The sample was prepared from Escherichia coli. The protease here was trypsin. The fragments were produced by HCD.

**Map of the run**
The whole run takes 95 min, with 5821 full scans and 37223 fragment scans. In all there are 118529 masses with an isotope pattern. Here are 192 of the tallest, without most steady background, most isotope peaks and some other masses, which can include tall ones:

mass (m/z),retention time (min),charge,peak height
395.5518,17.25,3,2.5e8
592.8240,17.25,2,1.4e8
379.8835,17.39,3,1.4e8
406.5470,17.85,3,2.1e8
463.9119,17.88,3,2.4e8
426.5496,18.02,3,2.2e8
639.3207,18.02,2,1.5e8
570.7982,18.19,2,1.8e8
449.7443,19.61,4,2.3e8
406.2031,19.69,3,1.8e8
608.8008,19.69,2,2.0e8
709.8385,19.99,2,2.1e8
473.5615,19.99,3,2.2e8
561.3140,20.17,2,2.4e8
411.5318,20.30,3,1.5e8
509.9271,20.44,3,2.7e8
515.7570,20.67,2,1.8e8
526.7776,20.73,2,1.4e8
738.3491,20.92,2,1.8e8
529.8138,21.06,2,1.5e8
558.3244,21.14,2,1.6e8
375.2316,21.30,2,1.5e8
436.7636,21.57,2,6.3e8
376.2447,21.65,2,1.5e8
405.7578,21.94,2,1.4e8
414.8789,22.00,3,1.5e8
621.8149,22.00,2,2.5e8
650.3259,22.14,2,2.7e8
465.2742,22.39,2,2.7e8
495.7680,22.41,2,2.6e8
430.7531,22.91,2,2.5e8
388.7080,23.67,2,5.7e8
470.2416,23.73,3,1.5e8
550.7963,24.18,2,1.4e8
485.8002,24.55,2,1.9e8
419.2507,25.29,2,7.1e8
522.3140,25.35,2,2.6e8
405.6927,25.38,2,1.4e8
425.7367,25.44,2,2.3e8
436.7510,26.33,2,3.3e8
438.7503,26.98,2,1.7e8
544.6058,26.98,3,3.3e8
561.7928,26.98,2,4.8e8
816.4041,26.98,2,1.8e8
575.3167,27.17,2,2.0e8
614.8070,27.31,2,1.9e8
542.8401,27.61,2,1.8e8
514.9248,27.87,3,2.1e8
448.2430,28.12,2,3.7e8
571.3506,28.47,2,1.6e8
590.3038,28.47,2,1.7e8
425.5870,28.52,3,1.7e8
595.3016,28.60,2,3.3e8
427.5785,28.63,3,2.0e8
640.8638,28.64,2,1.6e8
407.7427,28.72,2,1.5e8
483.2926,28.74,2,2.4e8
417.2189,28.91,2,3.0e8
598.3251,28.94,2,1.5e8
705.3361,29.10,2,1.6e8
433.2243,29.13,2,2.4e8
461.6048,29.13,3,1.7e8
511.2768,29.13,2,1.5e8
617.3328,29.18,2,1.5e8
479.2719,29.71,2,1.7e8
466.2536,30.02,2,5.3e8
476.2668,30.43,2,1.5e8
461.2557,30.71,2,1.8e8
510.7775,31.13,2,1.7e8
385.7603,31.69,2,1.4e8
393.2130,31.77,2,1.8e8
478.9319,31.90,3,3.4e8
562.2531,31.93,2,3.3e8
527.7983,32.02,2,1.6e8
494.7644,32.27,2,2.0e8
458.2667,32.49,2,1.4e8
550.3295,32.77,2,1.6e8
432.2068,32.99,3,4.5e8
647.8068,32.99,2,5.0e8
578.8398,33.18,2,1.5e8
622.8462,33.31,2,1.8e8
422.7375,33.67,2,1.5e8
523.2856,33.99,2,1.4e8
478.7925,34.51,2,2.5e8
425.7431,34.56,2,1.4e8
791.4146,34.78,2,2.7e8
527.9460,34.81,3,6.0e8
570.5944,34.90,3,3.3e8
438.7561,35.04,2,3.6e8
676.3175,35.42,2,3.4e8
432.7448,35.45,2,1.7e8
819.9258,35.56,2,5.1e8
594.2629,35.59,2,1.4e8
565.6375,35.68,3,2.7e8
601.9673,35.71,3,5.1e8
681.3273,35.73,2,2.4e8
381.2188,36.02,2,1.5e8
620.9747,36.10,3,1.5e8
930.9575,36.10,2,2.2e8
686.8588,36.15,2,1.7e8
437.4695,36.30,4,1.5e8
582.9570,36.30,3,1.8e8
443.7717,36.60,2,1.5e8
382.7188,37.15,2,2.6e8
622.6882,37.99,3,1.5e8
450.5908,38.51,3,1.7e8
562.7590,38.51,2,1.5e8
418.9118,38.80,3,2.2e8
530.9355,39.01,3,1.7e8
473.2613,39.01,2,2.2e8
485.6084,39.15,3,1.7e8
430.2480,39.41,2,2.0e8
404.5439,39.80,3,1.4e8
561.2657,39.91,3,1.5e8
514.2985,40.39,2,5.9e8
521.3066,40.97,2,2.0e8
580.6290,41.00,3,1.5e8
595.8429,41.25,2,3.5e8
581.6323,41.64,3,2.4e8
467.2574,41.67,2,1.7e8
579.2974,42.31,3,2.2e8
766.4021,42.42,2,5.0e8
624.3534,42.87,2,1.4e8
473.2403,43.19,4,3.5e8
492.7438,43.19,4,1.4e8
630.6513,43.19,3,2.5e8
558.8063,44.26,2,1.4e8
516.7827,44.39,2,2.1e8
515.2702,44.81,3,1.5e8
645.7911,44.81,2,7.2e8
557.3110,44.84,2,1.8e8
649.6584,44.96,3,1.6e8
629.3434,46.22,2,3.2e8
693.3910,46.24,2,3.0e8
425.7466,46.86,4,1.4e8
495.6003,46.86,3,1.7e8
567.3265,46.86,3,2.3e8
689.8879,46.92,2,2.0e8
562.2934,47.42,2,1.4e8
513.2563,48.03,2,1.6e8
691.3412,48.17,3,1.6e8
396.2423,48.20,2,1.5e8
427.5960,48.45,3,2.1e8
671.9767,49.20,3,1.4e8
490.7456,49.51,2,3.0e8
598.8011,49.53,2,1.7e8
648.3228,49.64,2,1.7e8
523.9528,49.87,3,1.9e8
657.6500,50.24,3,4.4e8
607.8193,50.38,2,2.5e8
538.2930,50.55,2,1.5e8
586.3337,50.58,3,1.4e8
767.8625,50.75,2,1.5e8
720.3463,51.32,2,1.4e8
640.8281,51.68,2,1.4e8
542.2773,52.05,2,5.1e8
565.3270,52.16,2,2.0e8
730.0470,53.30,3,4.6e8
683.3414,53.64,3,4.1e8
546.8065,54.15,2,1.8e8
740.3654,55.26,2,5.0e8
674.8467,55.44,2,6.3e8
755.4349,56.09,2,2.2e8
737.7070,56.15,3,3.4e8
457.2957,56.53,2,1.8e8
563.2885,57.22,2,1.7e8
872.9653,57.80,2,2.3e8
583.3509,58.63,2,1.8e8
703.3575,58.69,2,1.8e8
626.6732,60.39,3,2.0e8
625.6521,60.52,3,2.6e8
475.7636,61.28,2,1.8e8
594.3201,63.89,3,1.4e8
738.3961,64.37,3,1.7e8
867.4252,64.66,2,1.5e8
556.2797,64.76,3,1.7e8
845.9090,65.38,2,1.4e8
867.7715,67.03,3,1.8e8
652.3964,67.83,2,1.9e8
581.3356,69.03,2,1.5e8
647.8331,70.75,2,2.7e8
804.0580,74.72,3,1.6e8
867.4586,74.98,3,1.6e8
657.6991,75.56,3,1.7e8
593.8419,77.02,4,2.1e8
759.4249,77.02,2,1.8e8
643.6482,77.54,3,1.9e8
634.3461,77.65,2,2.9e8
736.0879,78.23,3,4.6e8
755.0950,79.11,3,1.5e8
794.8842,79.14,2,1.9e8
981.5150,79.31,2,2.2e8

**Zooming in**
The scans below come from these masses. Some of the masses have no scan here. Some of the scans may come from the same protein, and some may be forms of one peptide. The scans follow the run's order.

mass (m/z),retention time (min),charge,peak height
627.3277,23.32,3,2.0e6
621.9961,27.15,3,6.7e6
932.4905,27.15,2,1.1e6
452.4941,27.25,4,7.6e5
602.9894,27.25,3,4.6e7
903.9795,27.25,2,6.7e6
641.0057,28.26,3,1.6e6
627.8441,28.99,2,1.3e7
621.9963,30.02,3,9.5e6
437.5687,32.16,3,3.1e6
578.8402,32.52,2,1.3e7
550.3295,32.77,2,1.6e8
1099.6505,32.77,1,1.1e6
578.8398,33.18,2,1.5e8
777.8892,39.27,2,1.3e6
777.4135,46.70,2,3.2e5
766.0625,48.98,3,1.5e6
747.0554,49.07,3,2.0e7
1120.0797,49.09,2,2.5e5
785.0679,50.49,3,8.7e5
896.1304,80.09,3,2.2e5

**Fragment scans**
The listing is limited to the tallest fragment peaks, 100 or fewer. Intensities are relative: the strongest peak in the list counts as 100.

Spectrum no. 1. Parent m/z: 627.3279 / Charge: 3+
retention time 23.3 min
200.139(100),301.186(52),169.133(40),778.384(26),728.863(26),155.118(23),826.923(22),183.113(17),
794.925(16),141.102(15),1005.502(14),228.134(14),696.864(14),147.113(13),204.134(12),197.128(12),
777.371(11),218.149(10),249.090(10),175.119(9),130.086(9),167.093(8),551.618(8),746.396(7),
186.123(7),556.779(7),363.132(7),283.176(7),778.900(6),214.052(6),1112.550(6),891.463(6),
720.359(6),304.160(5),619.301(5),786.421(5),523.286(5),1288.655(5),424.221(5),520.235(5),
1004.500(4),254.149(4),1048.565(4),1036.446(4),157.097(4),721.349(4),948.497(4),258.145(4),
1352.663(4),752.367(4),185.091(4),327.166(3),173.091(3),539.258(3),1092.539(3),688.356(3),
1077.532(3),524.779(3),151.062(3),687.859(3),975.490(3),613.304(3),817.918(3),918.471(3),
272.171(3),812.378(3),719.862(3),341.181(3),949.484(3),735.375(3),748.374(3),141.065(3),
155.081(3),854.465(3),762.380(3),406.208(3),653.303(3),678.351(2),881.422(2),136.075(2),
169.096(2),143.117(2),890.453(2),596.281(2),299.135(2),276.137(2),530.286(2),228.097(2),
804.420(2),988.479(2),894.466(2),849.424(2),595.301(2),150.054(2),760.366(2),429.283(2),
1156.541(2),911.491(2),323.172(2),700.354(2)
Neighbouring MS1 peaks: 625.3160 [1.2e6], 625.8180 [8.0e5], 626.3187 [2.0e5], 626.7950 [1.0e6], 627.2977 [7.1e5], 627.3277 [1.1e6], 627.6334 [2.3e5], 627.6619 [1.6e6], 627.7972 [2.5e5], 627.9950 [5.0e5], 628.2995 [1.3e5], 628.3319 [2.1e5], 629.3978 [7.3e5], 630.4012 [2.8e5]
Ions assigned: 130.086 is y1-NH3, 147.113 is y1, 155.081 is int(PG), 157.097 is int(VG), 169.133 is int(PV-CO), 186.123 is y2-H2O, 197.128 is int(PV), 200.139 is a2, 204.134 is y2, 228.134 is b2, 254.149 is int(PVG), 276.137 is int(M(+15.99)K), 283.176 is y3-H2O, 301.186 is y3, 341.181 is int(PVGS), 429.283 is y4, 524.779 is y9-CH4SO^2+, 551.618 is y15^3+, 556.779 is y9^2+, 696.864 is y13-CH4SO^2+, 700.354 is y12^2+, 719.862 is y13-H2O^2+, 728.863 is y13^2+, 786.421 is y7-H2O, 794.925 is y15-CH4SO^2+, 804.420 is y7, 817.918 is y15-H2O^2+, 826.923 is y15^2+, 918.471 is y8, 1112.550 is y9
Peptide matches:
1) NIPVGSTVH(+57.02)NVEM(+15.99)KPGK: low
2) NIPVGSTVHNVE(+57.02)M(+15.99)KPGK: very low
Source protein: Large ribosomal subunit protein uL2 (rplB, P60424), if the peptide is right

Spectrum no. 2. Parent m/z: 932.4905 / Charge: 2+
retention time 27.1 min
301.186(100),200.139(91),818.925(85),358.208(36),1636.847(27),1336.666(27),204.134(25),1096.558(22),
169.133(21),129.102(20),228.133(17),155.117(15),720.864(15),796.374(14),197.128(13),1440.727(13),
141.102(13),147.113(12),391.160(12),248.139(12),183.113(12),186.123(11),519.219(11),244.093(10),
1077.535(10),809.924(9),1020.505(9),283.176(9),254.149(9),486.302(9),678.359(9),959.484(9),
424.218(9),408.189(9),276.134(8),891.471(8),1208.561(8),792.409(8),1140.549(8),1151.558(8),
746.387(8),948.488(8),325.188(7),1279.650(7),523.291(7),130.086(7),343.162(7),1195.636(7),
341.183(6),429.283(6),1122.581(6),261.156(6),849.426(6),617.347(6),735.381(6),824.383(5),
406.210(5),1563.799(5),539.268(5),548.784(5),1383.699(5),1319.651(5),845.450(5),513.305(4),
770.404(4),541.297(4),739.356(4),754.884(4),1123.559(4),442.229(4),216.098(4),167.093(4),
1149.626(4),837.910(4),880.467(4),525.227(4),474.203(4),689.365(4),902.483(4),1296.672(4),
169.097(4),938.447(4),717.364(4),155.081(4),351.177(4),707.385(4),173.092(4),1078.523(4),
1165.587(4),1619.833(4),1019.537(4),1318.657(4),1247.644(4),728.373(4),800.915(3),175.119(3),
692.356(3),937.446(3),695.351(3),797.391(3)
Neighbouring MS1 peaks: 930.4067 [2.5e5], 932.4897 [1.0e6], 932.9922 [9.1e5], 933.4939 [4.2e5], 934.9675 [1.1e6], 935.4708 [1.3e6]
Ions assigned: 129.102 is y1-H2O, 130.086 is y1-NH3, 147.113 is y1, 155.081 is int(PG), 169.133 is int(PV-CO), 186.123 is y2-H2O, 197.128 is int(PV), 200.139 is a2, 204.134 is y2, 228.133 is b2, 254.149 is int(PVG), 283.176 is y3-H2O, 301.186 is y3, 325.188 is b3, 341.183 is int(PVGS), 343.162 is int(NVE), 351.177 is int(VHN), 442.229 is int(PVGST), 474.203 is int(NVEM), 486.302 is y4, 541.297 is int(PVGSTV), 548.784 is y9^2+, 617.347 is y5, 692.356 is y12^2+, 720.864 is y13^2+, 728.373 is y6-H2O, 746.387 is y6, 770.404 is y14^2+, 809.924 is y15-H2O^2+, 818.925 is y15^2+, 845.450 is y7, 959.484 is y8, 1019.537 is b10, 1096.558 is y9, 1195.636 is y10, 1247.644 is b12, 1279.650 is y11-NH3, 1296.672 is y11, 1383.699 is y12, 1440.727 is y13, 1563.799 is b14, 1619.833 is y15-NH3, 1636.847 is y15
Peptide matches:
1) NIPVGSTVHNVEMK(+57.02)PGK: low
2) NIPVGSTVHNVEM(+57.02)KPGK: very low
Source protein: Large ribosomal subunit protein uL2 (rplB, P60424), if the peptide is right

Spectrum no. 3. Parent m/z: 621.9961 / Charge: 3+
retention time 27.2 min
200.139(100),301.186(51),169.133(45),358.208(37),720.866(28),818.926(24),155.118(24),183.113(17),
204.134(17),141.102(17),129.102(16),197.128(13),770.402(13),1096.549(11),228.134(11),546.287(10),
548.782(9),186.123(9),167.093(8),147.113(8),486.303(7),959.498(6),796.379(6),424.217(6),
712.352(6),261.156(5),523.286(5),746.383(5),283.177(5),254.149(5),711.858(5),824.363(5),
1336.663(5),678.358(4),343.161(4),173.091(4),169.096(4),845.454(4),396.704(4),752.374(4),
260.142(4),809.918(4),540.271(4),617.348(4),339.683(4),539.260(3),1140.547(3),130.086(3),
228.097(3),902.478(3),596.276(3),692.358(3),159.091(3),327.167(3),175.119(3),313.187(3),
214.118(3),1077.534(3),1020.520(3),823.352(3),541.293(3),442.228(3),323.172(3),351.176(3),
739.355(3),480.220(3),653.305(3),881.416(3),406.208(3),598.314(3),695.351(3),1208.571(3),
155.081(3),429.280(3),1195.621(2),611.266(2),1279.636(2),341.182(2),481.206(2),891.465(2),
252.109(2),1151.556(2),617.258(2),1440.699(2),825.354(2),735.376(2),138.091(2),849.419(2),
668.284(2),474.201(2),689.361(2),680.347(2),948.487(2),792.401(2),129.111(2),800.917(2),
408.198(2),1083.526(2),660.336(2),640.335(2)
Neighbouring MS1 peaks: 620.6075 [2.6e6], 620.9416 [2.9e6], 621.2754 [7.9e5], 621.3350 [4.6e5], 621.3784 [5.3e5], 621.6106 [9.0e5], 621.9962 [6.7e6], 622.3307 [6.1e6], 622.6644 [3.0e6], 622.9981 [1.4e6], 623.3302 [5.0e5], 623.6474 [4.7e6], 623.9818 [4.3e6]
Ions assigned: 129.102 is y1-H2O, 130.086 is y1-NH3, 147.113 is y1, 155.081 is int(PG), 169.133 is int(PV-CO), 186.123 is y2-H2O, 197.128 is int(PV), 200.139 is a2, 204.134 is y2, 214.118 is int(NV), 228.134 is b2, 252.109 is int(HN), 254.149 is int(PVG), 283.177 is y3-H2O, 301.186 is y3, 341.182 is int(PVGS), 343.161 is int(NVE), 351.176 is int(VHN), 442.228 is int(PVGST), 474.201 is int(NVEM), 480.220 is int(HNVE), 486.303 is y4, 540.271 is y9-NH3^2+, 541.293 is int(PVGSTV), 546.287 is y15^3+, 548.782 is y9^2+, 598.314 is y10^2+, 617.348 is y5, 692.358 is y12^2+, 711.858 is y13-H2O^2+, 712.352 is y13-NH3^2+, 720.866 is y13^2+, 746.383 is y6, 770.402 is y14^2+, 809.918 is y15-H2O^2+, 818.926 is y15^2+, 845.454 is y7, 959.498 is y8, 1096.549 is y9, 1195.621 is y10, 1279.636 is y11-NH3
Peptide matches:
1) NIPVGSTVHNVEMK(+57.02)PGK: low
2) NIPVGSTVHNVEM(+57.02)KPGK: very low
Source protein: Large ribosomal subunit protein uL2 (rplB, P60424), if the peptide is right

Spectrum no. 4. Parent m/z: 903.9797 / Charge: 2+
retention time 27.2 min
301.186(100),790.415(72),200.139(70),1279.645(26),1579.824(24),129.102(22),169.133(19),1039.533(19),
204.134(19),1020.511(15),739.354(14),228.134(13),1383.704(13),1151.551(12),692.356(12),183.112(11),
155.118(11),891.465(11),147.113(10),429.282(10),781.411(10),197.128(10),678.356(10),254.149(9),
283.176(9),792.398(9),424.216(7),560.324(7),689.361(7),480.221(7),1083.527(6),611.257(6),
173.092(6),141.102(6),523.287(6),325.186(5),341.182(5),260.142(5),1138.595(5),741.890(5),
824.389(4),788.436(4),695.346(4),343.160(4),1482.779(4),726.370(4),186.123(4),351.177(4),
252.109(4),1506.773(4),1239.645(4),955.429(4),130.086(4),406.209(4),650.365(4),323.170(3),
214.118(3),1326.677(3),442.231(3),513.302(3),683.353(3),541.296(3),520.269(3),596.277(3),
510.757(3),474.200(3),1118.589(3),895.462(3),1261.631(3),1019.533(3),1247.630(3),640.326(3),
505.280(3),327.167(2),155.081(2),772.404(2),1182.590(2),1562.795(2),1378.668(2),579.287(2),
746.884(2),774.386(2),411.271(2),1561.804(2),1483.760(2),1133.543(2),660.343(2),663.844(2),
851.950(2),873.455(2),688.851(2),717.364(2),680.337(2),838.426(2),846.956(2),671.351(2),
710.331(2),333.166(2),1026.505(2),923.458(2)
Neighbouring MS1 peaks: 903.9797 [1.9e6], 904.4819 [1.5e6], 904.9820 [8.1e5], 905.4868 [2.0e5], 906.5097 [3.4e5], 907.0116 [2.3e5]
Ions assigned: 129.102 is y1-H2O, 130.086 is y1-NH3, 147.113 is y1, 155.081 is int(PG), 169.133 is int(PV-CO), 186.123 is y2-H2O, 197.128 is int(PV), 200.139 is a2, 204.134 is y2, 214.118 is int(NV), 228.134 is b2, 252.109 is int(HN), 254.149 is int(PVG), 260.142 is int(MK), 283.176 is y3-H2O, 301.186 is y3, 325.186 is b3, 341.182 is int(PVGS), 343.160 is int(NVE), 351.177 is int(VHN), 411.271 is y4-H2O, 429.282 is y4, 442.231 is int(PVGST), 474.200 is int(NVEM), 480.221 is int(HNVE), 520.269 is y9^2+, 541.296 is int(PVGSTV), 560.324 is y5, 663.844 is y12^2+, 671.351 is y6-H2O, 683.353 is y13-H2O^2+, 689.361 is y6, 692.356 is y13^2+, 741.890 is y14^2+, 781.411 is y15-H2O^2+, 788.436 is y7, 790.415 is y15^2+, 846.956 is y16^2+, 895.462 is precursor-NH3^2+, 1019.533 is b10, 1039.533 is y9, 1118.589 is b11, 1138.595 is y10, 1239.645 is y11, 1247.630 is b12, 1326.677 is y12, 1378.668 is b13, 1383.704 is y13, 1482.779 is y14, 1506.773 is b14, 1561.804 is y15-H2O, 1562.795 is y15-NH3, 1579.824 is y15
Peptide matches:
1) NIPVGSTVHNVEMKPGK: very high
Source protein: Large ribosomal subunit protein uL2 (rplB, P60424)

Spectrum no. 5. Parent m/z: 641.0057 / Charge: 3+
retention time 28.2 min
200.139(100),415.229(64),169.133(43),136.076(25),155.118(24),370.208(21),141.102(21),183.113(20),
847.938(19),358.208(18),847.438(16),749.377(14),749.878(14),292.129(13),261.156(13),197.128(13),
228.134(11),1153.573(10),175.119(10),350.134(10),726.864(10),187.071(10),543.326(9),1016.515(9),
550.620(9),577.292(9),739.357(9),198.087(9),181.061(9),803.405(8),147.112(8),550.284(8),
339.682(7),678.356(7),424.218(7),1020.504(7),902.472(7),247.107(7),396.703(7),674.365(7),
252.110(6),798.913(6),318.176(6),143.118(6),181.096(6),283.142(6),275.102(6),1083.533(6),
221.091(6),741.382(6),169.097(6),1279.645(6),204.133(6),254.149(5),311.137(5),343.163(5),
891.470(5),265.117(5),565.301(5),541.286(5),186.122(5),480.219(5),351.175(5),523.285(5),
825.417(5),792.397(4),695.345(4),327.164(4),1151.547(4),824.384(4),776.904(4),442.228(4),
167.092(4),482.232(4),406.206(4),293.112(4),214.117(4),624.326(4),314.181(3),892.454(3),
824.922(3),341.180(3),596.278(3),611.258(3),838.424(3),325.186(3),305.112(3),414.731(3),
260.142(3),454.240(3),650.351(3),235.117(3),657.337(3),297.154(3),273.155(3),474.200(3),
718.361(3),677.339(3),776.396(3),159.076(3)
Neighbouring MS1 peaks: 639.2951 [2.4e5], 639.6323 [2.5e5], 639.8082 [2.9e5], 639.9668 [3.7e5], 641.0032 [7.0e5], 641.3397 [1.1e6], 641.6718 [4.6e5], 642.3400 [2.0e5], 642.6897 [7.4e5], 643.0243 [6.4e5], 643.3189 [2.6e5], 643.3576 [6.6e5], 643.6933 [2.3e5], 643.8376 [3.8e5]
Relative to scan 4, this peptide measures about 114.05 Da heavier. Recurring here: scan 4's b2 and b3. Moved by the same mass: scan 4's y1 to 261.156 (y3 here), y2 to 318.176 (y4 here), y3 to 415.229 (y5 here), y4 to 543.326 (y6 here), y5 to 674.365 (y7 here).
Ions assigned: 200.139 is a2, 228.134 is b2, 254.149 is int(PVG), 261.156 is y3, 318.176 is y4, 325.186 is b3, 341.180 is int(PVGS), 343.163 is int(NVE), 351.175 is int(VHN), 415.229 is y5, 442.228 is int(PVGST), 474.200 is int(NVEM), 480.219 is int(HNVE), 543.326 is y6, 577.292 is y11^2+, 624.326 is b12^2+, 657.337 is y7-NH3, 674.365 is y7, 749.377 is y15^2+, 749.878 is y15^2+ 13C, 798.913 is y16^2+, 803.405 is y8, 838.424 is y17-H2O^2+, 847.438 is y17^2+, 847.938 is y17^2+ 13C, 902.472 is y9, 1016.515 is y10, 1153.573 is y11
Peptide matches:
1) NIPVGSTVHNVEMKPGKGG: very high
Source protein: Large ribosomal subunit protein uL2 (rplB, P60424)

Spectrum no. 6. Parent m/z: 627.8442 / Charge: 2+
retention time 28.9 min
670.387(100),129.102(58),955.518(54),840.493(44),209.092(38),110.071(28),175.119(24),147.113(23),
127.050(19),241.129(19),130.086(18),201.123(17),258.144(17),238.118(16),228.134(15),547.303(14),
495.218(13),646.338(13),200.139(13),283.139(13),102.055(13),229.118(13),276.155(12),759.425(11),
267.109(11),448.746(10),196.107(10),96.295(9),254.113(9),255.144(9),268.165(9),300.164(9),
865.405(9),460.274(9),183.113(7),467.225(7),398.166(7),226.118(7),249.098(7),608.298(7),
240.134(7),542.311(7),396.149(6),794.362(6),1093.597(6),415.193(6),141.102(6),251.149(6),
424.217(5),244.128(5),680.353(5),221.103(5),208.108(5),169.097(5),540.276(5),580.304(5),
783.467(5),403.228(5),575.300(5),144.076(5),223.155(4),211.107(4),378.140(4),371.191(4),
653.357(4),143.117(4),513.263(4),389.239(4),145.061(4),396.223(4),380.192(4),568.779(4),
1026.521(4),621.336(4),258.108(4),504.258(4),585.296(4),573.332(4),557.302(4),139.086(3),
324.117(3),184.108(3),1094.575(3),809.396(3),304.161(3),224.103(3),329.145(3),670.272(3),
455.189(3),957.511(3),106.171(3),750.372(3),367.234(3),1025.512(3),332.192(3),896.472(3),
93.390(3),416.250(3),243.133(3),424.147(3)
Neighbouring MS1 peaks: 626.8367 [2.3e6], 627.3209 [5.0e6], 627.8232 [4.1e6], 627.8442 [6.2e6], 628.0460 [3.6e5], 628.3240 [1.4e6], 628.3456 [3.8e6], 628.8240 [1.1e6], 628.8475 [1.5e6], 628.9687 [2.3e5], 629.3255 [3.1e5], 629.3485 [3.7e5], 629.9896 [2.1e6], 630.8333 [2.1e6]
Ions assigned: 102.055 is Imm-E, 144.076 is a1, 175.119 is y1, 268.165 is int(GIP), 283.139 is b2-NH3, 300.164 is b2, 304.161 is y2, 367.234 is int(PAVV), 398.166 is b3-NH3, 403.228 is y3, 415.193 is b3, 455.189 is b4-NH3, 542.311 is y10^2+, 557.302 is a5, 573.332 is y5, 585.296 is b5, 653.357 is y6-NH3, 670.387 is y6, 783.467 is y7, 840.493 is y8, 955.518 is y9
Peptide matches:
1) (+57.02)-NKDGIPAVVER: moderate
Source protein: Large ribosomal subunit protein uL2 (rplB, P60424), if the peptide is right

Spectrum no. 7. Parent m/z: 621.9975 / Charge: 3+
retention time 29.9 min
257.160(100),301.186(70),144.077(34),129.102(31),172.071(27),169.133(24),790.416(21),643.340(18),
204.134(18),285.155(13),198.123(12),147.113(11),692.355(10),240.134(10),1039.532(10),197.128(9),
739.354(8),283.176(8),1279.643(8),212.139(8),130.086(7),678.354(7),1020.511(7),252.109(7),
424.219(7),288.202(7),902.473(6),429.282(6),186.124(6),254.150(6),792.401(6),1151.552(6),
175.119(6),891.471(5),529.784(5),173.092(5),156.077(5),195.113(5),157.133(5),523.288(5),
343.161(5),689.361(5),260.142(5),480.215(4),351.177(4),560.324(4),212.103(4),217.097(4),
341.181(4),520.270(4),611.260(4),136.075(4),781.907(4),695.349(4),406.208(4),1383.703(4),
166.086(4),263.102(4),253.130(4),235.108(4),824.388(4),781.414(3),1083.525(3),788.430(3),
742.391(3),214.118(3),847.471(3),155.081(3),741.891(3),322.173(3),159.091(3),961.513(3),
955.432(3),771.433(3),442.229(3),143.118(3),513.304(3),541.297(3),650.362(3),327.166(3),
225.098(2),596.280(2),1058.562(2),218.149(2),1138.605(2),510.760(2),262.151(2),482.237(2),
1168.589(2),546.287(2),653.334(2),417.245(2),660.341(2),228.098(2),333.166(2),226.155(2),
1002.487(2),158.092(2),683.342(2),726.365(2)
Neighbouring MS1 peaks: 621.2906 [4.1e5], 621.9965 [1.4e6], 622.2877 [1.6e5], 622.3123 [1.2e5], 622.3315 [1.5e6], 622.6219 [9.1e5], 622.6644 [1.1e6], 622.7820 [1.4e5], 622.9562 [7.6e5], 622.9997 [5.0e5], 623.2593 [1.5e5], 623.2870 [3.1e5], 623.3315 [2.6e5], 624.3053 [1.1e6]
Against scan 4, this peptide measures about 57.03 Da heavier. The peaks in common include that scan's y7, y9, y9^2+, y10, y13, y13^2+, y14^2+ and y15^2+. Moved by the same mass: scan 4's b2 to 285.155.
Ions assigned: 129.102 is y1-H2O, 130.086 is y1-NH3, 144.077 is a1, 147.113 is y1, 155.081 is int(PG), 169.133 is int(PV-CO), 172.071 is b1, 186.124 is y2-H2O, 197.128 is int(PV), 204.134 is y2, 214.118 is int(NV), 226.155 is int(KP), 252.109 is int(HN), 254.150 is int(PVG), 257.160 is a2, 260.142 is int(MK), 283.176 is y3-H2O, 285.155 is b2, 301.186 is y3, 341.181 is int(PVGS), 343.161 is int(NVE), 351.177 is int(VHN), 429.282 is y4, 442.229 is int(PVGST), 520.270 is y9^2+, 541.297 is int(PVGSTV), 560.324 is y5, 689.361 is y6, 692.355 is y13^2+, 741.891 is y14^2+, 742.391 is y14^2+ 13C, 781.414 is y15-H2O^2+, 781.907 is y15-NH3^2+, 788.430 is y7, 790.416 is y15^2+, 902.473 is y8, 1039.532 is y9, 1138.605 is y10, 1383.703 is y13
Peptide matches:
1) (+57.02)-NIPVGSTVHNVEMKPGK: high
Source protein: Large ribosomal subunit protein uL2 (rplB, P60424)

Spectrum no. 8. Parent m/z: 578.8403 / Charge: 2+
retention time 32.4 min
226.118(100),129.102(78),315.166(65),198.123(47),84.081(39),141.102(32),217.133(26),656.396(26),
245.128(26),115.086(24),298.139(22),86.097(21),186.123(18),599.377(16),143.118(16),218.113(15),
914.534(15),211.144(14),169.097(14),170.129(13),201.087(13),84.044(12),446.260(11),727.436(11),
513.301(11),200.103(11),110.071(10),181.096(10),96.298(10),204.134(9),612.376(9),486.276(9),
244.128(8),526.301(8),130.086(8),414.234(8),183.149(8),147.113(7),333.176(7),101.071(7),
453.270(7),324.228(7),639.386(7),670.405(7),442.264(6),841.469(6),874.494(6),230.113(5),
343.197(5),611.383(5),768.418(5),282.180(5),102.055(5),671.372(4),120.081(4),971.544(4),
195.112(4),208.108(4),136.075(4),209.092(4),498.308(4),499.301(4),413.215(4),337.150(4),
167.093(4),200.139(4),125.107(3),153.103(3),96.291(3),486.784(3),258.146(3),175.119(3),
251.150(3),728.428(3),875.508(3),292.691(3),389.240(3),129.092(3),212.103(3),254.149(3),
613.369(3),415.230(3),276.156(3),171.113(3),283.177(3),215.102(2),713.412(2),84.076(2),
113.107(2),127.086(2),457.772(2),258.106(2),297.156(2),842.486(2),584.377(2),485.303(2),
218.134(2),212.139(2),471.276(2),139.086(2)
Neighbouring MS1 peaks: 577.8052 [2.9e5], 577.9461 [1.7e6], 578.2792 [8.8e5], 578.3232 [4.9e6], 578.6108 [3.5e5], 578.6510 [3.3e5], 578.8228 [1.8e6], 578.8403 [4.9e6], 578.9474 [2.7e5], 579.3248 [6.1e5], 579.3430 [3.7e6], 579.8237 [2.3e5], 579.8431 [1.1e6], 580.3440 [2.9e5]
Ions assigned: 84.081 is Imm-K-NH3, 86.097 is Imm-L/I, 120.081 is Imm-F, 129.102 is y1-H2O, 130.086 is y1-NH3, 147.113 is y1, 169.097 is b2-NH3, 186.123 is b2, 282.180 is int(APL), 283.177 is b3, 315.166 is y2-H2O, 324.228 is int(PLL), 333.176 is y2, 413.215 is b4-NH3, 446.260 is y3, 486.276 is y8^2+, 526.301 is int(PFAPL), 639.386 is int(PFAPLL), 656.396 is y5, 727.436 is y6, 874.494 is y7, 971.544 is y8
Peptide matches:
1) GKPFAPLLE(+57.02)K: moderate
Source protein: Large ribosomal subunit protein uL2 (rplB, P60424), if the peptide is right

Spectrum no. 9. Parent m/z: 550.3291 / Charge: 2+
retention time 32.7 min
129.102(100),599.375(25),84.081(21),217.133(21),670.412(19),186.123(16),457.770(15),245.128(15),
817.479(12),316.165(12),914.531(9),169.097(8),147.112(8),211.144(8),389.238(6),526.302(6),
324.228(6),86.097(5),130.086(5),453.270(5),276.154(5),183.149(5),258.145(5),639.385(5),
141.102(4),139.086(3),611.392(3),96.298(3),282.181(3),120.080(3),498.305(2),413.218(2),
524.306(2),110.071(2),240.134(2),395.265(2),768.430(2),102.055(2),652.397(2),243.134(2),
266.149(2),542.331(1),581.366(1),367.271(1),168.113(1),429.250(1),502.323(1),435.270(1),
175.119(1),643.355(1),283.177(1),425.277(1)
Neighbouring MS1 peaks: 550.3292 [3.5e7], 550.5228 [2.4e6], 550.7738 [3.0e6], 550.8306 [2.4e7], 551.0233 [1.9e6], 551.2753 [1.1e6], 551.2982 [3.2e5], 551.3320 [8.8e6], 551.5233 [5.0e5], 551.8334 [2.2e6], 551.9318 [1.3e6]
Ions assigned: 84.081 is Imm-K-NH3, 86.097 is Imm-L/I, 102.055 is Imm-E, 120.080 is Imm-F, 129.102 is y1-H2O, 130.086 is y1-NH3, 147.112 is y1, 168.113 is b2-H2O, 169.097 is b2-NH3, 186.123 is b2, 258.145 is y2-H2O, 266.149 is b3-NH3, 276.154 is y2, 282.181 is int(APL), 283.177 is b3, 316.165 is int(PFA), 324.228 is int(PLL), 389.238 is y3, 395.265 is int(APLL), 413.218 is b4-NH3, 429.250 is int(FAPL), 453.270 is int(PLLE), 457.770 is y8^2+, 502.323 is y4, 526.302 is int(PFAPL), 581.366 is y5-H2O, 599.375 is y5, 639.385 is int(PFAPLL), 652.397 is y6-H2O, 670.412 is y6, 817.479 is y7, 914.531 is y8
Peptide matches:
1) GKPFAPLLEK: very high
Source protein: Large ribosomal subunit protein uL2 (rplB, P60424)

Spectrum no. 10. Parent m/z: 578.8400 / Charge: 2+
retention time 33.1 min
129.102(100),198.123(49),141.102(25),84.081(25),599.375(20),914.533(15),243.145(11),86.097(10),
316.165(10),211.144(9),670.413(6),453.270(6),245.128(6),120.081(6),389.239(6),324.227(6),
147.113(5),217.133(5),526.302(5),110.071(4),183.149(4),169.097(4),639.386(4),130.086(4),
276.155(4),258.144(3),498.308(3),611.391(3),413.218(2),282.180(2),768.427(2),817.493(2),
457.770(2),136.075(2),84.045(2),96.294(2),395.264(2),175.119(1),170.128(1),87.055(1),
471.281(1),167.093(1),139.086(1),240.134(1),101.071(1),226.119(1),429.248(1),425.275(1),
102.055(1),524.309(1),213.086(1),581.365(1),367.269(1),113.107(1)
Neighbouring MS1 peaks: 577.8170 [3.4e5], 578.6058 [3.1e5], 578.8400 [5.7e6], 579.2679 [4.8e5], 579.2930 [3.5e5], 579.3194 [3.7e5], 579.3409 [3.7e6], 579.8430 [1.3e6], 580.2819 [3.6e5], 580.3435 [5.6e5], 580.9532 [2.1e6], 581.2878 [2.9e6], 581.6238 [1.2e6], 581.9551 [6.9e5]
Relative to scan 9, this peptide measures about 57.02 Da heavier. Recurring here: that scan's y1, y2, y3, y5, y6, y8 and y8^2+. Shifted by that mass: that scan's b2 to 243.145.
Ions assigned: 84.045 is Imm-E-H2O, 84.081 is Imm-K-NH3, 86.097 is Imm-L/I, 87.055 is a1, 102.055 is Imm-E, 120.081 is Imm-F, 129.102 is y1-H2O, 130.086 is y1-NH3, 147.113 is y1, 226.119 is b2-NH3, 243.145 is b2, 258.144 is y2-H2O, 276.155 is y2, 282.180 is int(APL), 316.165 is int(PFA), 324.227 is int(PLL), 389.239 is y3, 395.264 is int(APLL), 413.218 is int(PFAP), 429.248 is int(FAPL), 453.270 is int(PLLE), 457.770 is y8^2+, 526.302 is int(PFAPL), 581.365 is y5-H2O, 599.375 is y5, 639.386 is int(PFAPLL), 670.413 is y6, 914.533 is y8
Peptide matches:
1) (+57.02)-GKPFAPLLEK: moderate
2) GK(+57.02)PFAPLLEK: very low
Source protein: Large ribosomal subunit protein uL2 (rplB, P60424), if the peptide is right

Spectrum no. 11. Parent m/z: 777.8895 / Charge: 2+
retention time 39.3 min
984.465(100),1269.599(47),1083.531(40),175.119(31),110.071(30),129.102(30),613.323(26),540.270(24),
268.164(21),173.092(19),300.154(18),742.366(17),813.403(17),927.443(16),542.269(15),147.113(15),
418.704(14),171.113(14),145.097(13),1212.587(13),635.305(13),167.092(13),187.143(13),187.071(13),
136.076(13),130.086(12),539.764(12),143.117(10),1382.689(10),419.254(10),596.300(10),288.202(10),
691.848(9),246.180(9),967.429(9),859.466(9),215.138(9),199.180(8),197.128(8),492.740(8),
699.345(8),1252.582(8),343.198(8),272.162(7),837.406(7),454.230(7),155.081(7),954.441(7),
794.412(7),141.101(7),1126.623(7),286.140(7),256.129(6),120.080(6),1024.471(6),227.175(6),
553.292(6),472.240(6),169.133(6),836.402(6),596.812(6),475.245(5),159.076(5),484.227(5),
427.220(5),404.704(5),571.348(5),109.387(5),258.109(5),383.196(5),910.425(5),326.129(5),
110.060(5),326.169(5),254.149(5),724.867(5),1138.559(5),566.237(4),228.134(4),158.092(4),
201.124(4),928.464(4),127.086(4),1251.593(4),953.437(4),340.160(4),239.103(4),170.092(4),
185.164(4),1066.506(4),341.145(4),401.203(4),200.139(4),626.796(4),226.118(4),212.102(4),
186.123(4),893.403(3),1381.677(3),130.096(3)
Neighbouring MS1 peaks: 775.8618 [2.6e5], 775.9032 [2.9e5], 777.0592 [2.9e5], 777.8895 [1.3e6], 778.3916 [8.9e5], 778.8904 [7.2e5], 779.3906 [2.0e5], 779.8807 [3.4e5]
Ions assigned: 110.071 is Imm-H, 143.117 is int(LG-CO), 145.097 is a2, 155.081 is b2-H2O, 158.092 is y1-NH3, 159.076 is int(GE-CO), 171.113 is int(LG), 173.092 is b2, 175.119 is y1, 187.071 is int(GE), 187.143 is int(TL-CO), 197.128 is int(TL-H2O), 215.138 is int(TL), 254.149 is int(TLG-H2O), 268.164 is b3-H2O, 272.162 is int(TLG), 286.140 is int(GEV), 288.202 is y2, 300.154 is int(LGE), 326.129 is int(H(+57.02)M), 343.198 is b4, 401.203 is int(TLGE), 454.230 is b5-H2O, 472.240 is b5, 484.227 is y8-NH3^2+, 492.740 is y8^2+, 542.269 is y9^2+, 553.292 is b6-H2O, 596.300 is y4-NH3, 613.323 is y4, 626.796 is y11-NH3^2+, 635.305 is y11^2+, 691.848 is y12^2+, 742.366 is b8, 813.403 is b9, 910.425 is y7-NH3, 927.443 is y7, 967.429 is y8-NH3, 984.465 is y8, 1066.506 is y9-NH3, 1083.531 is y9, 1212.587 is y10, 1251.593 is y11-H2O, 1252.582 is y11-NH3, 1269.599 is y11, 1382.689 is y12
Peptide matches:
1) ATLGEVGNAEH(+57.02)MLR: moderate
Source protein: Large ribosomal subunit protein uL2 (rplB, P60424), if the peptide is right

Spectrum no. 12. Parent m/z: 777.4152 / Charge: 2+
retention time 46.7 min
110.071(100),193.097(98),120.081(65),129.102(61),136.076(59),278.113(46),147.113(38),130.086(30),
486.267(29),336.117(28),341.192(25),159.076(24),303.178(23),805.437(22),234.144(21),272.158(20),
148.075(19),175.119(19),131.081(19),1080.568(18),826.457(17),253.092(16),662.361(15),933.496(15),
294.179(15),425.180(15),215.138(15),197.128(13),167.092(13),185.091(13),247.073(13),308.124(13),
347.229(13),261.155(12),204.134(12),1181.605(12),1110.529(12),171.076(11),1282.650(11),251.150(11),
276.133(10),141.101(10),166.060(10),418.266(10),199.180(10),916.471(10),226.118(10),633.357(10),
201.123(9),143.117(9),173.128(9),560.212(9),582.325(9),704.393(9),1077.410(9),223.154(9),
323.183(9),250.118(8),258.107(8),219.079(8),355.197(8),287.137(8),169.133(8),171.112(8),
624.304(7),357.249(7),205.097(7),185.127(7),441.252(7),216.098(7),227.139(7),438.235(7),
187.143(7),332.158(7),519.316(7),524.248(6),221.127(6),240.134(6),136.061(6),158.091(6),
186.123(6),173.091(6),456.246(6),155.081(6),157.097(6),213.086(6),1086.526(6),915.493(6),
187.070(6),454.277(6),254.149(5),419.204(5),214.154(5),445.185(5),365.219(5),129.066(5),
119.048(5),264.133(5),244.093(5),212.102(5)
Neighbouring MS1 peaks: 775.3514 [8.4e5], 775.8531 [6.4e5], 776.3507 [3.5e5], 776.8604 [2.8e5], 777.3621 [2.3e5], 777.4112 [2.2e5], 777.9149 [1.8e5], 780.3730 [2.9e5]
Ions assigned: 120.081 is Imm-F, 129.102 is y1-H2O, 130.086 is y1-NH3, 131.081 is a2, 147.113 is y1, 159.076 is b2, 234.144 is y2, 254.149 is b3-H2O, 272.158 is b3, 287.137 is int(TAN), 347.229 is y3, 355.197 is b4-H2O, 418.266 is y4, 456.246 is b5-H2O, 519.316 is y5, 633.357 is y6, 704.393 is y7, 805.437 is y8, 915.493 is y9-H2O, 916.471 is y9-NH3, 933.496 is y9, 1080.568 is y10, 1181.605 is y11, 1282.650 is y12
Peptide matches:
1) SALTTFQTANTALSK: very high
Source protein: Flagellar hook-associated protein 2 (fliD, P58297)

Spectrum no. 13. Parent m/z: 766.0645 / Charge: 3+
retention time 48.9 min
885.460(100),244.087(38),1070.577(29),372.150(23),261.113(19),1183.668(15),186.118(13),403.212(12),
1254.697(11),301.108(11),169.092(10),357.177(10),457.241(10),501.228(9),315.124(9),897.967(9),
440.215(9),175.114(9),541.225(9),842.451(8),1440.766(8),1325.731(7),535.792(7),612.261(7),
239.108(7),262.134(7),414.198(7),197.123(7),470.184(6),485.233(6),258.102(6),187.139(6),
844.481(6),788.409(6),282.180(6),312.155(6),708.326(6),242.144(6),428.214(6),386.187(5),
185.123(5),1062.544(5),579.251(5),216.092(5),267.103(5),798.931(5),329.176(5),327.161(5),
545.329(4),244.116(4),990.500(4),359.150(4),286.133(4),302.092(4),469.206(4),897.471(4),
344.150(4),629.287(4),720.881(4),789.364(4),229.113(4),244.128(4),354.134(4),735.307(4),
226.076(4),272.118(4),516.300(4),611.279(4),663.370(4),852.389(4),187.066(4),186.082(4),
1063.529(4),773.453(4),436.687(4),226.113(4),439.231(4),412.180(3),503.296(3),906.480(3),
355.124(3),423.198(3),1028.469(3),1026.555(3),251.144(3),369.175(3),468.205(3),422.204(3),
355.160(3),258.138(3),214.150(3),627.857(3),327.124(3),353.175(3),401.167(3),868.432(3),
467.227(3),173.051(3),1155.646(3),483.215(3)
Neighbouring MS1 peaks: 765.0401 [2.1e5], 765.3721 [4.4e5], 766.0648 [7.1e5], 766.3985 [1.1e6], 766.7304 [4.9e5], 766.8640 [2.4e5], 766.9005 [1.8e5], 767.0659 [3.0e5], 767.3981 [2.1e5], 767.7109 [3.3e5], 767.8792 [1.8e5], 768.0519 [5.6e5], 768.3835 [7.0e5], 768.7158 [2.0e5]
Ions assigned: 244.128 is int(SGV), 354.134 is b4-H2O, 355.124 is b4-NH3, 357.177 is int(DQI), 372.150 is b4, 386.187 is y3-NH3, 403.212 is y3, 414.198 is int(GDQI), 457.241 is a5, 467.227 is b5-H2O, 468.205 is b5-NH3, 485.233 is b5, 516.300 is y4, 535.792 is y9^2+, 627.857 is y11^2+, 663.370 is y12^2+, 720.881 is y13^2+, 788.409 is y7, 798.931 is y15^2+, 842.451 is y16^2+, 868.432 is y8-NH3, 885.460 is y8, 897.471 is y17-H2O^2+, 897.967 is y17-NH3^2+, 906.480 is y17^2+, 1070.577 is y9, 1183.668 is y10, 1254.697 is y11, 1325.731 is y12, 1440.766 is y13
Peptide matches:
1) AGDQIQSGVDAAIK(+57.02)PGNTLPMR: high
Source protein: Large ribosomal subunit protein uL2 (rplB, P60424)

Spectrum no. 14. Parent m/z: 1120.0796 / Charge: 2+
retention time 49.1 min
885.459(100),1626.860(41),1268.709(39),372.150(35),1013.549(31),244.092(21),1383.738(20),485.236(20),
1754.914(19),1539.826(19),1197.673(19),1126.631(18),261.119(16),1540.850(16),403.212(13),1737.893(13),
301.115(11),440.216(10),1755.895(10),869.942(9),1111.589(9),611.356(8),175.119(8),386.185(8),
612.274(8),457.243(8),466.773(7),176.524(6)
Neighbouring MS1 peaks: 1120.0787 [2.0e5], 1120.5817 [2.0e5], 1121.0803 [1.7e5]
Against scan 13, the neutral mass is about 57.03 Da lighter. Recurring here: scan 13's b4, b5, y3 and y8. Shifted by that mass: scan 13's y9 to 1013.549, y10 to 1126.631, y11 to 1197.673, y12 to 1268.709, y13 to 1383.738.
Ions assigned: 175.119 is y1, 244.092 is b3, 301.115 is int(GDQ), 372.150 is b4, 386.185 is y3-NH3, 403.212 is y3, 457.243 is a5, 485.236 is b5, 885.459 is y8, 1013.549 is y9, 1126.631 is y10, 1197.673 is y11, 1268.709 is y12, 1383.738 is y13, 1539.826 is y15, 1626.860 is y16, 1737.893 is y17-NH3, 1754.914 is y17
Peptide matches:
1) AGDQIQSGVDAAIKPGNTLPMR: very high
Source protein: Large ribosomal subunit protein uL2 (rplB, P60424)

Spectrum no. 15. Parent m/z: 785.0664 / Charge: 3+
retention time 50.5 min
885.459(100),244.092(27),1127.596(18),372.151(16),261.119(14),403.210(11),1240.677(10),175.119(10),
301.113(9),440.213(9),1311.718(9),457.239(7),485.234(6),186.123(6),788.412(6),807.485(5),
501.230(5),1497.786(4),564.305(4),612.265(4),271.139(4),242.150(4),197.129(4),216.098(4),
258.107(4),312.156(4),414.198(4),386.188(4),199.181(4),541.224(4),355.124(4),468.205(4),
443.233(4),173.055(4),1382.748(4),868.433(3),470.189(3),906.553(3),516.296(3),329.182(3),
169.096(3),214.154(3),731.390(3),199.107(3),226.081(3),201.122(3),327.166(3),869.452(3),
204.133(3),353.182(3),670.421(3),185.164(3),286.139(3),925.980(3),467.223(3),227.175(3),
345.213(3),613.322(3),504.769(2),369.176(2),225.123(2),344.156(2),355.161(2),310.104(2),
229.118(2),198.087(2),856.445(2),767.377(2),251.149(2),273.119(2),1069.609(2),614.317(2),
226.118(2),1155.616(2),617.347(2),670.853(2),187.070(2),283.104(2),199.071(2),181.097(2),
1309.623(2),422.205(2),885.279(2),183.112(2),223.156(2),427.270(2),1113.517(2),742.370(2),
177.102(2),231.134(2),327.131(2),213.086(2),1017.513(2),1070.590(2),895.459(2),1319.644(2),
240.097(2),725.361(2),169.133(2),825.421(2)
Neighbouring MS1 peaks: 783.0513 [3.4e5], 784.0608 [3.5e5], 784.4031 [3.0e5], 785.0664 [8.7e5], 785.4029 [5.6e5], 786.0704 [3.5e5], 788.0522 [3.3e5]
Relative to scan 13, the neutral mass is about 57.01 Da heavier. Shared peaks include that scan's b4, b5, y3, y4, y7 and y8. Moved by the same mass, divided by the ion's charge: scan 13's y9 to 1127.596, y9^2+ to 564.305, y10 to 1240.677, y11 to 1311.718, y12 to 1382.748.
Ions assigned: 173.055 is int(GD), 175.119 is y1, 187.070 is int(DA), 214.154 is int(QI-CO), 216.098 is a3, 226.081 is b3-H2O, 242.150 is int(QI), 244.092 is b3, 258.107 is int(DAA), 273.119 is int(QSG), 286.139 is int(VDA), 301.113 is int(GDQ), 329.182 is int(IQS), 344.156 is a4, 355.124 is b4-NH3, 372.151 is b4, 386.188 is y3-NH3, 403.210 is y3, 414.198 is int(GDQI), 443.233 is y8^2+, 457.239 is a5, 467.223 is b5-H2O, 468.205 is b5-NH3, 485.234 is b5, 516.296 is y4, 564.305 is y9^2+, 617.347 is y5, 731.390 is y6, 788.412 is y7, 868.433 is y8-NH3, 885.459 is y8, 925.980 is y17-H2O^2+, 1113.517 is b12, 1127.596 is y9, 1240.677 is y10, 1311.718 is y11, 1382.748 is y12, 1497.786 is y13
Peptide matches:
1) AGDQIQSGVDAAIK(+114.03)PGNTLPMR: high
Source protein: Large ribosomal subunit protein uL2 (rplB, P60424)

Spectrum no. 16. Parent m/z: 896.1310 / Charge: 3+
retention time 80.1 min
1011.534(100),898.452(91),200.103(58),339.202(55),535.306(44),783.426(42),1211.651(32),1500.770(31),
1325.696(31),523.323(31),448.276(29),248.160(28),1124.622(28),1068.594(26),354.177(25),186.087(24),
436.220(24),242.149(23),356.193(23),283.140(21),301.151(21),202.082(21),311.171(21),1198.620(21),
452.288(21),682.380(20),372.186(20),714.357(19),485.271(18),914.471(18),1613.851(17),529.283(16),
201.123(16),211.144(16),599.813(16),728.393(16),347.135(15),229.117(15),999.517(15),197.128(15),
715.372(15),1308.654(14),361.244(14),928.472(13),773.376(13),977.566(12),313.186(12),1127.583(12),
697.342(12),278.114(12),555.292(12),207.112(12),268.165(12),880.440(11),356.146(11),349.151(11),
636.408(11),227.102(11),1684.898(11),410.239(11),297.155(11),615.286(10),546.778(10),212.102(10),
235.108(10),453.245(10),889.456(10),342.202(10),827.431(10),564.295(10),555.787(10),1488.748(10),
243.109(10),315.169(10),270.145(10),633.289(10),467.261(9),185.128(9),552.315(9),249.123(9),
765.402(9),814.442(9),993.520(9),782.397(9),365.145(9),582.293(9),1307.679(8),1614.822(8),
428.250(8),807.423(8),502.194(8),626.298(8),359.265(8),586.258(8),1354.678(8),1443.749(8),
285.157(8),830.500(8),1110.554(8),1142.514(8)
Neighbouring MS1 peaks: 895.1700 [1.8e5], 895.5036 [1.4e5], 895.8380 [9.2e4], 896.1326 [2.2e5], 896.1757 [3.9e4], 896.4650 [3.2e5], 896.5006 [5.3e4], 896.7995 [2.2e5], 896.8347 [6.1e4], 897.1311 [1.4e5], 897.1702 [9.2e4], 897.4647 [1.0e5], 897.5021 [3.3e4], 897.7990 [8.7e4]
Ions assigned: 185.128 is int(AI), 186.087 is int(NA), 200.103 is b2, 201.123 is int(SL), 202.082 is int(NS), 207.112 is int(AY-CO), 229.117 is int(ID), 235.108 is int(AY), 248.160 is y2, 249.123 is int(TF), 278.114 is int(YN), 283.140 is b3-H2O, 285.157 is int(VNA), 301.151 is b3, 342.202 is int(LID), 347.135 is int(YNS-H2O), 349.151 is int(NAY), 354.177 is b4-H2O, 361.244 is y3, 365.145 is int(YNS), 372.186 is b4, 428.250 is int(AIKD), 448.276 is y4, 467.261 is b5-H2O, 485.271 is b5, 535.306 is y5, 555.292 is b10-H2O^2+, 555.787 is b10-NH3^2+, 564.295 is b10^2+, 599.813 is b11^2+, 682.380 is y6, 728.393 is b7, 773.376 is b14-NH3^2+, 783.426 is y7, 880.440 is y8-H2O, 898.452 is y8, 914.471 is b8, 993.520 is y9-H2O, 1011.534 is y9, 1110.554 is b10-NH3, 1124.622 is y10, 1127.583 is b10, 1198.620 is b11, 1211.651 is y11, 1307.679 is y12-H2O, 1325.696 is y12, 1488.748 is y13
Peptide matches:
1) AQTAIKDWVNAYNSLIDTFSSLTK: very high
Source protein: Flagellar hook-associated protein 2 (fliD, P58297)

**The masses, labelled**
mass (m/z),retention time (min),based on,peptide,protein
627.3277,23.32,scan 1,NIPVGSTVH(+57.02)NVEM(+15.99)KPGK (uncertain),"rplB, if the peptide is right"
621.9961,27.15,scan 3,NIPVGSTVHNVEMK(+57.02)PGK (uncertain),"rplB, if the peptide is right"
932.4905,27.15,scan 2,NIPVGSTVHNVEMK(+57.02)PGK (uncertain),"rplB, if the peptide is right"
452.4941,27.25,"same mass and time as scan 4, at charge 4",NIPVGSTVHNVEMKPGK,rplB
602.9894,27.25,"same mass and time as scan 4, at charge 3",NIPVGSTVHNVEMKPGK,rplB
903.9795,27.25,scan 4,NIPVGSTVHNVEMKPGK,rplB
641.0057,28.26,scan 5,NIPVGSTVHNVEMKPGKGG,rplB
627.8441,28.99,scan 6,(+57.02)-NKDGIPAVVER (uncertain),"rplB, if the peptide is right"
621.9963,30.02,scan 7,(+57.02)-NIPVGSTVHNVEMKPGK,rplB
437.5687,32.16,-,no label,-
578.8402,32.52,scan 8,GKPFAPLLE(+57.02)K (uncertain),"rplB, if the peptide is right"
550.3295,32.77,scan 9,GKPFAPLLEK,rplB
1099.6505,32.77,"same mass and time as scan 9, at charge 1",GKPFAPLLEK,rplB
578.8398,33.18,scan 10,(+57.02)-GKPFAPLLEK (uncertain),"rplB, if the peptide is right"
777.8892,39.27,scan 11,ATLGEVGNAEH(+57.02)MLR (uncertain),"rplB, if the peptide is right"
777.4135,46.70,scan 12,SALTTFQTANTALSK,fliD
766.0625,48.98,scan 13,AGDQIQSGVDAAIK(+57.02)PGNTLPMR,rplB
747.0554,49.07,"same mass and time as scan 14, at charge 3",AGDQIQSGVDAAIKPGNTLPMR,rplB
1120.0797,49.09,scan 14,AGDQIQSGVDAAIKPGNTLPMR,rplB
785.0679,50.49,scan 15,AGDQIQSGVDAAIK(+114.03)PGNTLPMR,rplB
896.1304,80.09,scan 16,AQTAIKDWVNAYNSLIDTFSSLTK,fliD

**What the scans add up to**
- Scans 4, 5, 7, 9, 13, 14 and 15: 4 peptides of Large ribosomal subunit protein uL2 (rplB, P60424). These scans cover residues 27-36 and 112-152 of its 273 residues. Scans 1, 2, 3, 6, 8, 10 and 11 may belong here too.
- Scans 12 and 16: 2 peptides of Flagellar hook-associated protein 2 (fliD, P58297). These scans cover residues 52-66 and 268-291 of its 465 residues.